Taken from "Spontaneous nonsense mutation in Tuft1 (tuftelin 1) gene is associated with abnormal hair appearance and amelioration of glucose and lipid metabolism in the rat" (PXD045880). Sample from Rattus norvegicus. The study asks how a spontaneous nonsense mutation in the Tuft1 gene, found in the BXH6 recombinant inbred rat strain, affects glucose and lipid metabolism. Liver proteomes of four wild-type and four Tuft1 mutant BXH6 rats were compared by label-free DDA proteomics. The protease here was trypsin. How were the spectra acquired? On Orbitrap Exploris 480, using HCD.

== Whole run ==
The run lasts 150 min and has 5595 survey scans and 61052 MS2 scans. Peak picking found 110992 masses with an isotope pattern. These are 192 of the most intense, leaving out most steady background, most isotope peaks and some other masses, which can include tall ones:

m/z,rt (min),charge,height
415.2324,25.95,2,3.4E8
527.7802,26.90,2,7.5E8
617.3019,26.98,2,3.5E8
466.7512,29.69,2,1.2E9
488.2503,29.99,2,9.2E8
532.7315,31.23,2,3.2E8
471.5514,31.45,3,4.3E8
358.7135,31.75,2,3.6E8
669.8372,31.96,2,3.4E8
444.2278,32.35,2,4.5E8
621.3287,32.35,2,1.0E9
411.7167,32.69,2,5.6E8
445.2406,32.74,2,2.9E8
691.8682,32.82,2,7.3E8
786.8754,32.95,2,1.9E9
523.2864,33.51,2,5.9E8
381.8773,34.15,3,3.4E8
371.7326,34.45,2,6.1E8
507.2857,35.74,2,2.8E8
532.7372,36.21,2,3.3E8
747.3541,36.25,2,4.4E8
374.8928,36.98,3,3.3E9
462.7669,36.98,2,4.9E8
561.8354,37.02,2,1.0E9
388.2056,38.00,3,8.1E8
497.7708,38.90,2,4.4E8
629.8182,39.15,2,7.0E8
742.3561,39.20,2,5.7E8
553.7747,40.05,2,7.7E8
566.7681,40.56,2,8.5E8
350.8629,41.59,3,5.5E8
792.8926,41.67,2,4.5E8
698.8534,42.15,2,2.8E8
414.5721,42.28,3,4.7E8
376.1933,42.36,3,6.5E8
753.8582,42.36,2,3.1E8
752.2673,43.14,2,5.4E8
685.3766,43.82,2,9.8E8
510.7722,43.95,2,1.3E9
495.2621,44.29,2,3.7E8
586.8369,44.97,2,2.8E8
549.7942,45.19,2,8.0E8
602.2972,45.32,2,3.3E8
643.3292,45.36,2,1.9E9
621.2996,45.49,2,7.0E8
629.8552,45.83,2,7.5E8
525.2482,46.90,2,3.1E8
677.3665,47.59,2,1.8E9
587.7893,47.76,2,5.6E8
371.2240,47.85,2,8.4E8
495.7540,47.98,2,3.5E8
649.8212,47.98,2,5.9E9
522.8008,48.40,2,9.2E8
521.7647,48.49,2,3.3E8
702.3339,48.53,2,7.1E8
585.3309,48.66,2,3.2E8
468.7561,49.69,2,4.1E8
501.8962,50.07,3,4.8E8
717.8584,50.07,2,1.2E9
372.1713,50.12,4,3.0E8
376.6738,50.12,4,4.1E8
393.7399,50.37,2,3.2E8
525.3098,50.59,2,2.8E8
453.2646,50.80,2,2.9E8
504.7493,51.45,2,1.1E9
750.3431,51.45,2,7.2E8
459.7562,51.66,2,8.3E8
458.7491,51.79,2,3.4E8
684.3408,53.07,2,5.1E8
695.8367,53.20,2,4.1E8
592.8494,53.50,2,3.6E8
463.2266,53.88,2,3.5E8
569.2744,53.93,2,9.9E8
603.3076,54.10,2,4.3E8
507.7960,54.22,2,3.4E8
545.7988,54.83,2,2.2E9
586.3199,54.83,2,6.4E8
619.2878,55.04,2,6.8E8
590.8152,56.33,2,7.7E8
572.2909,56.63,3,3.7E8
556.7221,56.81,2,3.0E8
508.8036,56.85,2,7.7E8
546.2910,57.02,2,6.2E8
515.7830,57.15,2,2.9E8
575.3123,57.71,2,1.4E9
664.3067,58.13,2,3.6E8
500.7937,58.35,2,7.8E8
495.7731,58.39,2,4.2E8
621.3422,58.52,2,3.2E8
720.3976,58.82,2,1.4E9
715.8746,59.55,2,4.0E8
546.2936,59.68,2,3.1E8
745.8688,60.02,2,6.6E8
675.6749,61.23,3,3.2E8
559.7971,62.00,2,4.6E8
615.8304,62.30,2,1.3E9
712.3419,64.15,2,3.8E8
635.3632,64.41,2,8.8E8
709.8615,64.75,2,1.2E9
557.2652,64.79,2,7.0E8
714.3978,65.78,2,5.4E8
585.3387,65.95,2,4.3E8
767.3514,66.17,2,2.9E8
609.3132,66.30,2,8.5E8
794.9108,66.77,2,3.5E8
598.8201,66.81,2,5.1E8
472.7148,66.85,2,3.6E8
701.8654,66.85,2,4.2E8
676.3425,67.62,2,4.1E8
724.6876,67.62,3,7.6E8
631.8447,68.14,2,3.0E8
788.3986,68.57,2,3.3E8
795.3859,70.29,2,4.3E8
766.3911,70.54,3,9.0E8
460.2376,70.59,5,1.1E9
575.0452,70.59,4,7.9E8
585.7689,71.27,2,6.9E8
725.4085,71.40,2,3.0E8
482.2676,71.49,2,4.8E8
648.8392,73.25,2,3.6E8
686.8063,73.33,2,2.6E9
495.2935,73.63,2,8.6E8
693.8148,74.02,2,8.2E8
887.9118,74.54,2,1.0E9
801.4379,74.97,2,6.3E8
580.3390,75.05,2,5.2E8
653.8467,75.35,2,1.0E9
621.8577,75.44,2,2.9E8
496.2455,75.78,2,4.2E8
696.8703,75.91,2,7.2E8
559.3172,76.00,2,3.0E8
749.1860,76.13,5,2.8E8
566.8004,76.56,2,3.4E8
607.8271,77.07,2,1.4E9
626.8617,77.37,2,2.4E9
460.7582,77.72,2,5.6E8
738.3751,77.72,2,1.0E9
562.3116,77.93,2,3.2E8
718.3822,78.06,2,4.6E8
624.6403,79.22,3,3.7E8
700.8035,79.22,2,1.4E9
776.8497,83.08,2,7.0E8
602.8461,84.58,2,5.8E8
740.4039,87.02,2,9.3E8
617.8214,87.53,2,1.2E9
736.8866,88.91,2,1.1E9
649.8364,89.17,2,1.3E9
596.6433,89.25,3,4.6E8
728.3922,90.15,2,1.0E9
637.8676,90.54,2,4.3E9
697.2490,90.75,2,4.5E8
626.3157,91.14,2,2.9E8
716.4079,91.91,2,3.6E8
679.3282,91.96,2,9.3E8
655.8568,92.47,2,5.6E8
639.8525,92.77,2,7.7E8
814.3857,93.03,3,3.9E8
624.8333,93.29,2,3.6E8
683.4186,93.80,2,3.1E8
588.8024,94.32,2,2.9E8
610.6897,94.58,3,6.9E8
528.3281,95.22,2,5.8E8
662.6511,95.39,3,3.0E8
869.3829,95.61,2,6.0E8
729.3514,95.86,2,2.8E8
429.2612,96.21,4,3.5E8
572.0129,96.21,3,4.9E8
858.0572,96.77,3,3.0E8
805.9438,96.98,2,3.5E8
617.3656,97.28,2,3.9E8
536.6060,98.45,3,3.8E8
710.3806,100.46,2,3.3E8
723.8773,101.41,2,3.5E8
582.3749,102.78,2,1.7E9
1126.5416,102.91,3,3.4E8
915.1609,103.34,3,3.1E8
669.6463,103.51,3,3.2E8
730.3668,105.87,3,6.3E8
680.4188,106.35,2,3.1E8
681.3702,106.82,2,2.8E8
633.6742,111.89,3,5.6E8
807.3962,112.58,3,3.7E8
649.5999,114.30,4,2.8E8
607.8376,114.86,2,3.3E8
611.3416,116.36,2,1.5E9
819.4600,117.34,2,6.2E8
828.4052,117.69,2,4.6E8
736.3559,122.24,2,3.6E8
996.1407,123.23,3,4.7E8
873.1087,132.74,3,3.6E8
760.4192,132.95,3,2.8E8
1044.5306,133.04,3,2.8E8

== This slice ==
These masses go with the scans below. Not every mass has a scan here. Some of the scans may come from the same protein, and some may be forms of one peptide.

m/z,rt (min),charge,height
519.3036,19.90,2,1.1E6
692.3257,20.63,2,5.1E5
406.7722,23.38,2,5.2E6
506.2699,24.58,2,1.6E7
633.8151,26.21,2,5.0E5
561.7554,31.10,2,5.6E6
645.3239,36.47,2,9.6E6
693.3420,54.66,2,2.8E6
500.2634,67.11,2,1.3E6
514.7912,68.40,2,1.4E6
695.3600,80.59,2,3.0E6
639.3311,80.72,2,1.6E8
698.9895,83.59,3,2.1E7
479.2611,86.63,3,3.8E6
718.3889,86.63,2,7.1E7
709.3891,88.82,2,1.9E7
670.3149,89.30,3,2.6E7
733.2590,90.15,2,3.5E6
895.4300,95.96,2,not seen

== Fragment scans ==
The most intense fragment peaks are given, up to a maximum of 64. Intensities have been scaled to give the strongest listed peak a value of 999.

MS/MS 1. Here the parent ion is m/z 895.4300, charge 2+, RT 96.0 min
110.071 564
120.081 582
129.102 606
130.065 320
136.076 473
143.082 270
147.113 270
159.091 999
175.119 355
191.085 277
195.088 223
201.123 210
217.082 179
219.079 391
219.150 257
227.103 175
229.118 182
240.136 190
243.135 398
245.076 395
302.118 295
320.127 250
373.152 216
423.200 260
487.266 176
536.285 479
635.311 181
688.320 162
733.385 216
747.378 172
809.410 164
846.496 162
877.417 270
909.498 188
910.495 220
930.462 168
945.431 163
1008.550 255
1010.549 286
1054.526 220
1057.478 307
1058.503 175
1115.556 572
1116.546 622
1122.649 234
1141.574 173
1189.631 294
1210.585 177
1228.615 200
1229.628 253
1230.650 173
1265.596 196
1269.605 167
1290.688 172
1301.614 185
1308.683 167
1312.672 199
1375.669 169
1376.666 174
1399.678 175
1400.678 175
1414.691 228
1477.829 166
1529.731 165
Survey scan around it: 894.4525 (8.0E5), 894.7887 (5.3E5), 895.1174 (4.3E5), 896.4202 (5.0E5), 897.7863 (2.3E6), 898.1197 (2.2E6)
Assigned peaks:
m/z 110.071: immonium H
m/z 120.081: immonium F
m/z 191.085: a2
m/z 219.079: b2
m/z 243.135: y2-H2O
m/z 302.118: b3-H2O
m/z 320.127: b3
m/z 373.152: b4-H2O
m/z 733.385: y6
m/z 1057.478: b11
m/z 1141.574: y10
m/z 1301.614: b13
m/z 1312.672: y12
m/z 1399.678: y13
m/z 1400.678: y13 iso1
m/z 1414.691: b14
m/z 1529.731: b15
Possible peptides:
1. SMTASGNLGHTPFLDEL [confident, 99%]

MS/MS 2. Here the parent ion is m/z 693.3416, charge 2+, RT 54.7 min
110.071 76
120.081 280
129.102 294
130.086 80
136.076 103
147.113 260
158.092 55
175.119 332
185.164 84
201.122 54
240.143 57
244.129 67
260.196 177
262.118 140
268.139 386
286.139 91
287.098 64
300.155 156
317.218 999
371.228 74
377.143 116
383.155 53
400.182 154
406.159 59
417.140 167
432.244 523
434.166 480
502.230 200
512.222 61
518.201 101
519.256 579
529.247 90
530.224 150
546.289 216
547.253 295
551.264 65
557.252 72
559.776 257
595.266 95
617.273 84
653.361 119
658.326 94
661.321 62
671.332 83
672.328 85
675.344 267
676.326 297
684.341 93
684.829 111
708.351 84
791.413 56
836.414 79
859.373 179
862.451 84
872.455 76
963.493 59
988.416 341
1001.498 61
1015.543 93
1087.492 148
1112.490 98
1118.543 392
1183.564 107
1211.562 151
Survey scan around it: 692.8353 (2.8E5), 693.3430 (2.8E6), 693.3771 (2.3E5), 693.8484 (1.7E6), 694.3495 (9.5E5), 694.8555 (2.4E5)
Assigned peaks:
m/z 158.092: y1-NH3
m/z 175.119: y1
m/z 240.143: a2
m/z 268.139: b2
m/z 406.159: y3-NH3
m/z 551.264: y10-NH3^2
m/z 559.776: y10^2
m/z 595.266: y5
m/z 684.341: precursor-H2O^2
m/z 684.829: precursor-NH3^2
m/z 708.351: y6
m/z 791.413: b7
m/z 836.414: y7
m/z 862.451: b8
m/z 963.493: b9
m/z 1112.490: b10
m/z 1118.543: y10
m/z 1183.564: a11
m/z 1211.562: b11
Possible peptides:
1. [-17.0265]-QRPGQQIATC[+45.9877]VR [confident, 99%]

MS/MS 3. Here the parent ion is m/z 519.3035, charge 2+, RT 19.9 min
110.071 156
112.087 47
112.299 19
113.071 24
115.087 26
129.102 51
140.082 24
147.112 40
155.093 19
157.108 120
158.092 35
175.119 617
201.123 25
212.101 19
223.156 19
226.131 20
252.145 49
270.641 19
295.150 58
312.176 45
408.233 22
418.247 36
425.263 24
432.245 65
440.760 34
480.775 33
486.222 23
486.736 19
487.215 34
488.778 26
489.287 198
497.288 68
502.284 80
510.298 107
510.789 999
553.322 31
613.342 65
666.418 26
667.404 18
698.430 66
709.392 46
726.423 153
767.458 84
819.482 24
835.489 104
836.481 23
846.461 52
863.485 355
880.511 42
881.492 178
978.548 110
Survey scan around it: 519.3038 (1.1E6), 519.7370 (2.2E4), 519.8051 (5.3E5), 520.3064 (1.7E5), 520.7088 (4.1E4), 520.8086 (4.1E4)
Assigned peaks:
m/z 110.071: immonium H
m/z 112.087: immonium R-NH3
m/z 157.108: y1-H2O
m/z 158.092: y1-NH3
m/z 175.119: y1
m/z 295.150: y2-NH3
m/z 312.176: y2
m/z 408.233: y3-NH3
m/z 425.263: y3
m/z 432.245: b7^2
m/z 510.298: precursor-H2O^2
m/z 510.789: precursor-NH3^2
m/z 553.322: y4
m/z 613.342: b5
m/z 666.418: y5
m/z 698.430: a6
m/z 709.392: b6-NH3
m/z 726.423: b6
m/z 767.458: y6
m/z 835.489: a7
m/z 846.461: b7-NH3
m/z 863.485: b7
m/z 881.492: y7
Possible peptides:
1. RNTLQLHR [confident, 99%]

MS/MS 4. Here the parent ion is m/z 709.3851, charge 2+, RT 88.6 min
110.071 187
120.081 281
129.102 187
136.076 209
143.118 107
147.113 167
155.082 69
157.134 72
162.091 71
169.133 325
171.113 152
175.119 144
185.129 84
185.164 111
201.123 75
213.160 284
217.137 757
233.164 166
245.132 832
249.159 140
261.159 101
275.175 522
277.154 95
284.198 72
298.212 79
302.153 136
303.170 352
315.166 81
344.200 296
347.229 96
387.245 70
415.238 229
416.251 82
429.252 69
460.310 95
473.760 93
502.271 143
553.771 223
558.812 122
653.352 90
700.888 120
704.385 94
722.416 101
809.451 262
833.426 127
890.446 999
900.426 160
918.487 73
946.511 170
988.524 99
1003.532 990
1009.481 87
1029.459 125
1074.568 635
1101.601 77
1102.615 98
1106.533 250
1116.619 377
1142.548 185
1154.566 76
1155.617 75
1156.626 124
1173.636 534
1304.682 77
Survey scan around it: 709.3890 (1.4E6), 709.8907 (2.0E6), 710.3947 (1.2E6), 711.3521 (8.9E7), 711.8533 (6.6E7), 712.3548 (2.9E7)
Assigned peaks:
m/z 129.102: y1-H2O
m/z 143.118: internal VA-CO
m/z 147.113: y1
m/z 157.134: internal AL-CO
m/z 171.113: internal VA
m/z 185.129: internal AL
m/z 201.123: internal LS
m/z 217.137: a2
m/z 245.132: b2
m/z 284.198: internal VAL
m/z 302.153: internal MVA
m/z 344.200: b3
m/z 347.229: y3
m/z 387.245: a4
m/z 415.238: b4
m/z 460.310: y4
m/z 502.271: y9^2
m/z 704.385: y6
m/z 833.426: y7
m/z 890.446: y8
m/z 1003.532: y9
m/z 1074.568: y10
m/z 1155.617: y11-H2O
m/z 1173.636: y11
m/z 1304.682: y12
Possible peptides:
1. IMVALGEEDLSIK [confident, 99%]

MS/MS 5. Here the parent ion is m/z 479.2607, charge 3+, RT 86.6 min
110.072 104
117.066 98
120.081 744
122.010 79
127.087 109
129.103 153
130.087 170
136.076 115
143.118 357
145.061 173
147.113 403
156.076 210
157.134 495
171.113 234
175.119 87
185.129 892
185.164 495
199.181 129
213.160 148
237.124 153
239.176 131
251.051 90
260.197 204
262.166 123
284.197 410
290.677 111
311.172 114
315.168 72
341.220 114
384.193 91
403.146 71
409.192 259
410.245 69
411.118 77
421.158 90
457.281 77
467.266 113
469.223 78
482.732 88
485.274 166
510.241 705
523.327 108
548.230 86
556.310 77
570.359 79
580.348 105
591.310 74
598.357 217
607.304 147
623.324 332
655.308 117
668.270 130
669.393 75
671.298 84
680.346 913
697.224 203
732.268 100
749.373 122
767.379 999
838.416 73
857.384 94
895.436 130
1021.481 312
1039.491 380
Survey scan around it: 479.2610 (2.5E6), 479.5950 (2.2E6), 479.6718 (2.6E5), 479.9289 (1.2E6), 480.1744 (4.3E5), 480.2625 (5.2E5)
Assigned peaks:
m/z 117.066: internal GS-CO
m/z 129.103: y1-H2O
m/z 130.087: y1-NH3
m/z 143.118: internal AV-CO
m/z 145.061: internal GS
m/z 147.113: y1
m/z 157.134: a2
m/z 171.113: internal AV
m/z 185.129: b2
m/z 185.164: internal VI-CO
m/z 213.160: internal VI
m/z 251.051: internal TC[+45.9877]
m/z 260.197: y2
m/z 284.197: b3
m/z 315.168: internal IGSG
m/z 341.220: internal AVIG
m/z 384.193: y7^2
m/z 409.192: y3
m/z 421.158: internal GLTC[+45.9877]
m/z 482.732: y10-H2O^2
m/z 510.241: y4
m/z 523.327: b6-H2O
m/z 570.359: a7
m/z 580.348: b7-H2O
m/z 598.357: b7
m/z 623.324: y5
m/z 669.393: b8
m/z 680.346: y6
m/z 749.373: y7-H2O
m/z 767.379: y7
m/z 838.416: y8
m/z 895.436: y9
m/z 1021.481: y11-H2O
m/z 1039.491: y11
Possible peptides:
1. IAVIGSGASGLTC[+45.9877]IK [confident, 99%]

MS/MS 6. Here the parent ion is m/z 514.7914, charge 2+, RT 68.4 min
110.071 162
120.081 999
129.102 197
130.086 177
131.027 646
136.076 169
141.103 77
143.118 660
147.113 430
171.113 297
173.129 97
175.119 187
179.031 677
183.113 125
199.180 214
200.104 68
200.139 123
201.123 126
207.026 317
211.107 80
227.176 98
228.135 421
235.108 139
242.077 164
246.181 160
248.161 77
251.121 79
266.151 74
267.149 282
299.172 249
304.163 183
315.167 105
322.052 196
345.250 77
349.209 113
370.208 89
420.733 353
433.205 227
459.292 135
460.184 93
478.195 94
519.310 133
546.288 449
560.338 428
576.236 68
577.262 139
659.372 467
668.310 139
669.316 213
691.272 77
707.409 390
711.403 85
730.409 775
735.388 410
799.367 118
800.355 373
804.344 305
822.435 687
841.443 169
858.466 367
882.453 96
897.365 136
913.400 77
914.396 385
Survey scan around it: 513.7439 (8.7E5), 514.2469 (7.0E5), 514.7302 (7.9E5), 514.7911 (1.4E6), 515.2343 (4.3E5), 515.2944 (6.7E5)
Assigned peaks:
m/z 143.118: a2
m/z 171.113: b2
m/z 175.119: y1
m/z 299.172: b3
m/z 304.163: y2
m/z 370.208: b4
m/z 420.733: y7-H2O^2
m/z 433.205: y3
m/z 546.288: y4
m/z 659.372: y5
m/z 707.409: b7-H2O
m/z 730.409: y6
m/z 841.443: y7-NH3
m/z 858.466: y7
Possible peptides:
1. GLQALLEER [confident, 99%]

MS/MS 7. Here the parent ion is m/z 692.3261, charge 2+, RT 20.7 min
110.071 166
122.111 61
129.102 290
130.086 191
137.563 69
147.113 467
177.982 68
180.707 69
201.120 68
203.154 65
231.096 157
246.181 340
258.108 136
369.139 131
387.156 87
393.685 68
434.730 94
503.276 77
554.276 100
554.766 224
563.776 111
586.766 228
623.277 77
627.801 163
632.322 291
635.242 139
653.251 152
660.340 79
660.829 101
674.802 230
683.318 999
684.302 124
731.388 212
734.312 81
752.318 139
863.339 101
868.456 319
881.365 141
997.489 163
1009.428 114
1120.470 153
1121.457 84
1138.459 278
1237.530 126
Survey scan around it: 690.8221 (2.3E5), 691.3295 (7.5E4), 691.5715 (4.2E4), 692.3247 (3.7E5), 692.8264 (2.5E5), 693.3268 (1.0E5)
Assigned peaks:
m/z 110.071: immonium H
m/z 129.102: y1-H2O
m/z 130.086: y1-NH3
m/z 147.113: y1
m/z 231.096: a2
m/z 246.181: y2
m/z 258.108: internal EQ
m/z 369.139: b3-H2O
m/z 387.156: b3
m/z 434.730: y7^2
m/z 503.276: y4
m/z 554.276: y9-H2O^2
m/z 554.766: y9-NH3^2
m/z 627.801: y10^2
m/z 632.322: y5
m/z 635.242: b5-H2O
m/z 653.251: b5
m/z 683.318: precursor-H2O^2
m/z 731.388: y6
m/z 734.312: b6-H2O
m/z 752.318: b6
m/z 863.339: b7-H2O
m/z 868.456: y7
m/z 881.365: b7
m/z 997.489: y8
m/z 1009.428: b8
m/z 1120.470: b9-H2O
m/z 1121.457: b9-NH3
m/z 1138.459: b9
m/z 1237.530: b10
Possible peptides:
1. EEQEHVEQEVK [confident, 98%]

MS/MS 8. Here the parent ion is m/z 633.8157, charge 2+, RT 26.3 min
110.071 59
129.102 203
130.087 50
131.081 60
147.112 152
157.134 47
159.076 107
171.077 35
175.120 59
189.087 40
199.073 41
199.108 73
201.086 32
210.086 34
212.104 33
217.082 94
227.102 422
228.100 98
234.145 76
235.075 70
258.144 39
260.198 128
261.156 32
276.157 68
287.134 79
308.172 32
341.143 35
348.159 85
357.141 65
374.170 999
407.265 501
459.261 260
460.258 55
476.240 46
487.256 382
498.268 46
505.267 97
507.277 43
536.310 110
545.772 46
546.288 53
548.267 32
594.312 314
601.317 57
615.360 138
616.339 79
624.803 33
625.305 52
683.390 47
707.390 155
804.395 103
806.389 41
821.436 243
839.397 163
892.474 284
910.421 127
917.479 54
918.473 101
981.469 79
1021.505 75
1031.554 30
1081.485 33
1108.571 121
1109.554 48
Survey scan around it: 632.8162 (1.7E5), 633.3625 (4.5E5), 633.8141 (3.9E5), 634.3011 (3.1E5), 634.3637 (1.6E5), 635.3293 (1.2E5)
Assigned peaks:
m/z 129.102: y1-H2O
m/z 130.087: y1-NH3
m/z 131.081: a2
m/z 147.112: y1
m/z 159.076: b2
m/z 228.100: b3-H2O
m/z 234.145: y2
m/z 357.141: b4-H2O
m/z 507.277: y5
m/z 545.772: y11-H2O^2
m/z 594.312: y6
m/z 624.803: precursor-H2O^2
m/z 707.390: y7
m/z 821.436: y8
m/z 892.474: y9
Possible peptides:
1. ASSEANISSSVSK [confident, 99%]

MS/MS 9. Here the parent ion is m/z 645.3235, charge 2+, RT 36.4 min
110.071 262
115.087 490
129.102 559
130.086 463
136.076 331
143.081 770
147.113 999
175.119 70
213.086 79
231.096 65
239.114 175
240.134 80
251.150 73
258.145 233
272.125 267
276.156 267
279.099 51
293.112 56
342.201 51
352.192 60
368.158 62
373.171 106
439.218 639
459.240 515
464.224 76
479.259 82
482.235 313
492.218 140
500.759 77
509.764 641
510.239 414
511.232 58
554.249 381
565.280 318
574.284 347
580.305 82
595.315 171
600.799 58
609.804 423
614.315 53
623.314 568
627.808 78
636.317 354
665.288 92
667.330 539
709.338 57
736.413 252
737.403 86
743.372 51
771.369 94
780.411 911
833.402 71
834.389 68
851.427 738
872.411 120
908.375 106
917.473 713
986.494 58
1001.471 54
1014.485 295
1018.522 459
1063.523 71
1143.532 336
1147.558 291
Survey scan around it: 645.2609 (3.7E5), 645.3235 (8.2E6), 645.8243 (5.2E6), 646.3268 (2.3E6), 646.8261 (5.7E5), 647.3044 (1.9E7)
Assigned peaks:
m/z 110.071: immonium H
m/z 115.087: a2
m/z 129.102: y1-H2O
m/z 130.086: y1-NH3
m/z 136.076: immonium Y
m/z 143.081: b2
m/z 147.113: y1
m/z 213.086: internal ET-H2O
m/z 231.096: internal ET
m/z 239.114: internal TH
m/z 251.150: internal HL
m/z 258.145: y2-H2O
m/z 272.125: b3
m/z 276.156: y2
m/z 279.099: internal DY
m/z 293.112: internal YE
m/z 342.201: internal LID
m/z 368.158: internal ETH
m/z 373.171: b4
m/z 439.218: y3
m/z 459.240: y7^2
m/z 479.259: internal HLID
m/z 492.218: b5-H2O
m/z 500.759: y8-H2O^2
m/z 509.764: y8^2
m/z 554.249: y4
m/z 565.280: y9-H2O^2
m/z 574.284: y9^2
m/z 595.315: a6
m/z 600.799: y10-H2O^2
m/z 609.804: y10^2
m/z 623.314: b6
m/z 636.317: precursor-H2O^2
m/z 667.330: y5
m/z 780.411: y6
m/z 851.427: b8
m/z 917.473: y7
m/z 986.494: a9
m/z 1014.485: b9
m/z 1018.522: y8
m/z 1143.532: b10
m/z 1147.558: y9
Possible peptides:
1. AAETHLIDYEK [confident, 99%]

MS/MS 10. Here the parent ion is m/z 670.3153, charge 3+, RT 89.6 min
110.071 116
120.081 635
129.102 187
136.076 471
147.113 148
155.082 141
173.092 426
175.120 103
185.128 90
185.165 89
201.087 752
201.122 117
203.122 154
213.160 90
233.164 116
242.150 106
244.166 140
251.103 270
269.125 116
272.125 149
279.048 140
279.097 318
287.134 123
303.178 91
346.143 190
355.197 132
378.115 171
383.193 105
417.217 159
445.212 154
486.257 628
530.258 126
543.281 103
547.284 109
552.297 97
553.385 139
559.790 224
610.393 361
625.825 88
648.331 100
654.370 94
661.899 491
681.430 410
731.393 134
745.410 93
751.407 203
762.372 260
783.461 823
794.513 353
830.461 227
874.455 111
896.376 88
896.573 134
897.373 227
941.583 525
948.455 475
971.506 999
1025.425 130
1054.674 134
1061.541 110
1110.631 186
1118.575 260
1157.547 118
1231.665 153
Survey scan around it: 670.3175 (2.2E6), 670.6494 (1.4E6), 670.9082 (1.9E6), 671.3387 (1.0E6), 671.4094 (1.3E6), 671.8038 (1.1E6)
Assigned peaks:
m/z 110.071: immonium H
m/z 120.081: immonium F
m/z 136.076: immonium Y
m/z 173.092: a2
m/z 175.120: y1
m/z 201.087: b2
m/z 272.125: b3
m/z 303.178: y2
m/z 378.115: internal C[+45.9877]EV
m/z 486.257: y8^2
m/z 559.790: y9^2
m/z 654.370: y5
m/z 874.455: y7
m/z 971.506: y8
m/z 1118.575: y9
m/z 1231.665: y10
Possible peptides:
1. AEAEC[+45.9877]EVLFPGYTHLQR [confident, 99%]

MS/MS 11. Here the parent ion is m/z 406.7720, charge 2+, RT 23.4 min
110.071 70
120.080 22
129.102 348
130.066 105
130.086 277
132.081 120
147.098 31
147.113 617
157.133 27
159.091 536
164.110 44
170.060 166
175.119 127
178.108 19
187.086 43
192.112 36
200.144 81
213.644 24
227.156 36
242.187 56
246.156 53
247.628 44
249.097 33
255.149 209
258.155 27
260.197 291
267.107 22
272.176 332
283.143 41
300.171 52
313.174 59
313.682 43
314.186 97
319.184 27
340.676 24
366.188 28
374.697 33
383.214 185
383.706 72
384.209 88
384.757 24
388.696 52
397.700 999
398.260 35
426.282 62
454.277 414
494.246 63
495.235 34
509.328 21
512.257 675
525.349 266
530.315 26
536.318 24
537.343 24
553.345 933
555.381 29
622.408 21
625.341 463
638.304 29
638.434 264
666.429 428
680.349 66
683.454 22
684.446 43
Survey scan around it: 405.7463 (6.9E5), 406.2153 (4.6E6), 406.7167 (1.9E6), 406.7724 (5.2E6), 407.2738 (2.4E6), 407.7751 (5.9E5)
Assigned peaks:
m/z 129.102: y1-H2O
m/z 130.086: y1-NH3
m/z 147.113: y1
m/z 242.187: y2-H2O
m/z 258.155: b2
m/z 260.197: y2
m/z 398.260: precursor-NH3^2
m/z 426.282: a4
m/z 454.277: b4
m/z 525.349: a5
m/z 536.318: b5-NH3
m/z 553.345: b5
m/z 555.381: y5
m/z 638.434: a6
m/z 666.429: b6
Possible peptides:
1. RTPVVLK [probable, 95%]

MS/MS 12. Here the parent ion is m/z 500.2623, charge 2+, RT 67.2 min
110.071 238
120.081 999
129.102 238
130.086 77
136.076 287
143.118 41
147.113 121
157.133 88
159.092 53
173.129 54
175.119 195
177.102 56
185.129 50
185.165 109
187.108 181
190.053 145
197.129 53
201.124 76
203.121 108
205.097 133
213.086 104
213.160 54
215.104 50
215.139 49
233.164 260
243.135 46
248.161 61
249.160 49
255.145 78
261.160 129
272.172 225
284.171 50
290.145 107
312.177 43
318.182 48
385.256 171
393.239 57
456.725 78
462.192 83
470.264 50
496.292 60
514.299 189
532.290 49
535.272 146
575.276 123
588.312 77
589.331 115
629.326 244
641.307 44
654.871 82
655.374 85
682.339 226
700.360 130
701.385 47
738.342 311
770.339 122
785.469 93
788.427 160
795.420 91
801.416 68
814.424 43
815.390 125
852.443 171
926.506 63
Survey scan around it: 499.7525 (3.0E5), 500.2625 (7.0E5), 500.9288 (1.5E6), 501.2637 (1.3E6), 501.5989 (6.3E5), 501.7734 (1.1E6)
Assigned peaks:
m/z 120.081: immonium F
m/z 129.102: y1-H2O
m/z 130.086: y1-NH3
m/z 147.113: y1
m/z 177.102: a2
m/z 205.097: b2
m/z 248.161: y2
m/z 318.182: b3
m/z 535.272: y5
m/z 682.339: y6
m/z 795.420: y7
m/z 852.443: y8
Possible peptides:
1. FGLFSAETK [confident, 99%]

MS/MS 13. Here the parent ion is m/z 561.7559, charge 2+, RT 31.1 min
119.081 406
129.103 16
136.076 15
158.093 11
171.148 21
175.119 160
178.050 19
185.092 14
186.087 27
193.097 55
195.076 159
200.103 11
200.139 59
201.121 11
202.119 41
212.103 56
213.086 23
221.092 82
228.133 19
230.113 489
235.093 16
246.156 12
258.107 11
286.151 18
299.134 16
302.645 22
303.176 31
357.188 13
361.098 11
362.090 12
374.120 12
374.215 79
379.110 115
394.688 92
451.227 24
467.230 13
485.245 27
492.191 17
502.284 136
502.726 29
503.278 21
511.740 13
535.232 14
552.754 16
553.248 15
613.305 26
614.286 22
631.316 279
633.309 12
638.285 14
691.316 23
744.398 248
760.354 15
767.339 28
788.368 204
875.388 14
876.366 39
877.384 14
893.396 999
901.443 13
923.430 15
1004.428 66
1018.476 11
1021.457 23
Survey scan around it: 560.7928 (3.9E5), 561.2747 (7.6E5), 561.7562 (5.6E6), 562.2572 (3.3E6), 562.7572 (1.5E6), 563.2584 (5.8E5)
Assigned peaks:
m/z 158.093: y1-NH3
m/z 175.119: y1
m/z 200.103: internal QA
m/z 202.119: a2
m/z 212.103: b2-H2O
m/z 213.086: b2-NH3
m/z 230.113: b2
m/z 258.107: internal EQ
m/z 286.151: y2-NH3
m/z 303.176: y2
m/z 357.188: y3-NH3
m/z 361.098: b3-H2O
m/z 374.215: y3
m/z 379.110: b3
m/z 485.245: y4-NH3
m/z 492.191: b4
m/z 552.754: precursor-H2O^2
m/z 613.305: y5-H2O
m/z 614.286: y5-NH3
m/z 631.316: y5
m/z 744.398: y6
m/z 875.388: y7-H2O
m/z 876.366: y7-NH3
m/z 893.396: y7
m/z 1004.428: y8-NH3
m/z 1021.457: y8
Possible peptides:
1. TQC[+45.9877]LEQAQR [confident, 99%]

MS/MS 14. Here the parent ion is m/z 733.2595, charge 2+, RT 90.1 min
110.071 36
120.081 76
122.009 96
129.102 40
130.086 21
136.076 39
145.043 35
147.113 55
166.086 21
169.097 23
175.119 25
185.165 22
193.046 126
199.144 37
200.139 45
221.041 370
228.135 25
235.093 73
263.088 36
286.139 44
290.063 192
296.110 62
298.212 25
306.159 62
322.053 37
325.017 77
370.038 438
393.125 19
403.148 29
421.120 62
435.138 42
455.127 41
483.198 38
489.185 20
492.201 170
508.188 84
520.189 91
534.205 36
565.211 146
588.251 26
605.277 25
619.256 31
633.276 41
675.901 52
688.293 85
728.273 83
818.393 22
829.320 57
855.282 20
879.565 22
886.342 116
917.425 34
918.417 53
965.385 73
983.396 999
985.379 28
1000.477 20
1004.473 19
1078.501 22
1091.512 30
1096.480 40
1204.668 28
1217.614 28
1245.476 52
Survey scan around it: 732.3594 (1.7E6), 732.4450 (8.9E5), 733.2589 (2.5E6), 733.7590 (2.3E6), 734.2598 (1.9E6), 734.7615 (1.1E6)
Assigned peaks:
m/z 129.102: y1-H2O
m/z 130.086: y1-NH3
m/z 136.076: immonium Y
m/z 147.113: y1
m/z 193.046: a2
m/z 221.041: b2
m/z 235.093: internal C[+45.9877]L-CO
m/z 263.088: internal C[+45.9877]L
m/z 296.110: y2
m/z 370.038: b3
m/z 393.125: y3-H2O
m/z 483.198: y9-H2O^2
m/z 492.201: y9^2
m/z 508.188: y4
m/z 565.211: y5
m/z 728.273: y6
m/z 829.320: y7
m/z 886.342: y8
m/z 965.385: y9-H2O
m/z 983.396: y9
m/z 1096.480: y10
m/z 1245.476: y11
Possible peptides:
1. AC[+45.9877]C[+45.9877]LPGTYGPDC[+45.9877]K [confident, 99%]

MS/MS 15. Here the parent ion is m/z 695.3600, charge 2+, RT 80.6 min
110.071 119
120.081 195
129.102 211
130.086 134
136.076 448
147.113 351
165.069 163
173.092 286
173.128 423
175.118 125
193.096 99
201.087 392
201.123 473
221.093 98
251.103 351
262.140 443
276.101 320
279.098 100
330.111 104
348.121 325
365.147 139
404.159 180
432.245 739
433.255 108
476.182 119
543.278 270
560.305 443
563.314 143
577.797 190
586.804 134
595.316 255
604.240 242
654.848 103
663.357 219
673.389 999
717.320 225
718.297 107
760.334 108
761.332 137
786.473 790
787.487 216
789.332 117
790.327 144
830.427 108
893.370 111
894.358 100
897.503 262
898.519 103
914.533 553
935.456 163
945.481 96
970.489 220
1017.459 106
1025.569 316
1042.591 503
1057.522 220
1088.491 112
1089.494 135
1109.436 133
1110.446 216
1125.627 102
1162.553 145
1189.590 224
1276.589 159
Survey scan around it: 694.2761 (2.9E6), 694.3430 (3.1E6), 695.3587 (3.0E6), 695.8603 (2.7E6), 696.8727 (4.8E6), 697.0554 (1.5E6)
Assigned peaks:
m/z 129.102: y1-H2O
m/z 130.086: y1-NH3
m/z 147.113: y1
m/z 173.092: a2
m/z 201.087: b2
m/z 262.140: y2
m/z 276.101: internal M[+15.9949]Q
m/z 330.111: b3-H2O
m/z 348.121: b3
m/z 404.159: internal M[+15.9949]QQ
m/z 432.245: y4
m/z 476.182: b4
m/z 543.278: y5-NH3
m/z 560.305: y5
m/z 563.314: y10-CH4SO^2
m/z 586.804: y10-NH3^2
m/z 595.316: y10^2
m/z 604.240: b5
m/z 663.357: precursor-CH4SO^2
m/z 673.389: y6
m/z 717.320: b6
m/z 786.473: y7
m/z 897.503: y8-NH3
m/z 914.533: y8
m/z 1025.569: y9-NH3
m/z 1042.591: y9
m/z 1125.627: y10-CH4SO
Possible peptides:
1. AEM[+15.9949]QQILQGLDK [confident, 99%]

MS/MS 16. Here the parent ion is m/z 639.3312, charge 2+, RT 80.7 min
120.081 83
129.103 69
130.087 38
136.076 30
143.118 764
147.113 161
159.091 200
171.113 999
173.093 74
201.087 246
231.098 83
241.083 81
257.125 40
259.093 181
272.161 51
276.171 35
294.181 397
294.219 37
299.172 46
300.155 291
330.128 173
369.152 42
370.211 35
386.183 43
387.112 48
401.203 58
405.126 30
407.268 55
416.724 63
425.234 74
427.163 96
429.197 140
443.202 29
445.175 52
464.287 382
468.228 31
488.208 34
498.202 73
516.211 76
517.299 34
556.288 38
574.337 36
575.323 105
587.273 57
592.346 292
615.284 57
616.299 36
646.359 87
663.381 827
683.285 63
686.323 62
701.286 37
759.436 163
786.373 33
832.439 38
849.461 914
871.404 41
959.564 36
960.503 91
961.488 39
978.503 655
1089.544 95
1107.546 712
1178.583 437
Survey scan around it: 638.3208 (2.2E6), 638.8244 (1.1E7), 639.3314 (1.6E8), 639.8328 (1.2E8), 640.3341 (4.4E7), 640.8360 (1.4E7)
Assigned peaks:
m/z 120.081: immonium F
m/z 129.103: y1-H2O
m/z 130.087: y1-NH3
m/z 143.118: a2
m/z 147.113: y1
m/z 159.091: immonium W
m/z 171.113: b2
m/z 173.093: internal AE-CO
m/z 201.087: internal AE
m/z 231.098: internal EE-CO
m/z 241.083: internal EE-H2O
m/z 257.125: internal AQG
m/z 259.093: internal EE
m/z 272.161: a3
m/z 276.171: y2-H2O
m/z 294.181: y2
m/z 299.172: internal QGI
m/z 300.155: b3
m/z 330.128: internal AEE
m/z 370.211: internal AQGI
m/z 386.183: internal WAQ
m/z 401.203: a4
m/z 407.268: y3
m/z 416.724: y7-NH3^2
m/z 425.234: y7^2
m/z 427.163: internal EEW-H2O
m/z 429.197: b4
m/z 443.202: internal WAQG
m/z 445.175: internal EEW
m/z 464.287: y4
m/z 516.211: internal AEEW
m/z 575.323: y5-NH3
m/z 592.346: y5
m/z 646.359: y6-NH3
m/z 663.381: y6
m/z 832.439: y7-NH3
m/z 849.461: y7
m/z 978.503: y8
m/z 1089.544: y9-H2O
m/z 1107.546: y9
m/z 1178.583: y10
Possible peptides:
1. VAEEWAQGIFK [confident, 99%]

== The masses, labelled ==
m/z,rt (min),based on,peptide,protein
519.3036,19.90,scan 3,RNTLQLHR,Rpl15
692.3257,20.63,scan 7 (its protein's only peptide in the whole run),EEQEHVEQEVK,Msr1 (rests on one peptide)
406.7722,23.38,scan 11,RTPVVLK,Entpd5
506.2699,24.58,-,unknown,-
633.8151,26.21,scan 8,ASSEANISSSVSK,Cdkn2aip
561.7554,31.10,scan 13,TQC[+45.9877]LEQAQR,Soat2
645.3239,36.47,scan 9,AAETHLIDYEK,Entpd5
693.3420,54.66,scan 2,[-17.0265]-QRPGQQIATC[+45.9877]VR,Csde1
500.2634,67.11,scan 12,FGLFSAETK,Pi4ka
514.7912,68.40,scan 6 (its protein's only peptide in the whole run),GLQALLEER,Cc2d1b (rests on one peptide)
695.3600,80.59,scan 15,AEM[+15.9949]QQILQGLDK,Asl
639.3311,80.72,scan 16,VAEEWAQGIFK,Asl
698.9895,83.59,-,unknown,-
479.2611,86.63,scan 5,IAVIGSGASGLTC[+45.9877]IK,Fmo5
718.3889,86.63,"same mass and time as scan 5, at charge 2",IAVIGSGASGLTC[+45.9877]IK,Fmo5
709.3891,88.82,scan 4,IMVALGEEDLSIK,Pdk2
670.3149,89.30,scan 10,AEAEC[+45.9877]EVLFPGYTHLQR,Asl
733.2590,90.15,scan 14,AC[+45.9877]C[+45.9877]LPGTYGPDC[+45.9877]K,Creld2
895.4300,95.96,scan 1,SMTASGNLGHTPFLDEL,Uqcrc2

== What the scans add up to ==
- Scans 9 and 11: 2 peptides of Ectonucleoside triphosphate diphosphohydrolase 5 (Entpd5, Q6P6S9). These scans cover residues 121-127 and 335-345 of its 427 residues.
- Scans 10, 15 and 16: 3 peptides of Argininosuccinate lyase (Asl, P20673). These scans cover residues 58-80 and 147-163 of its 461 residues.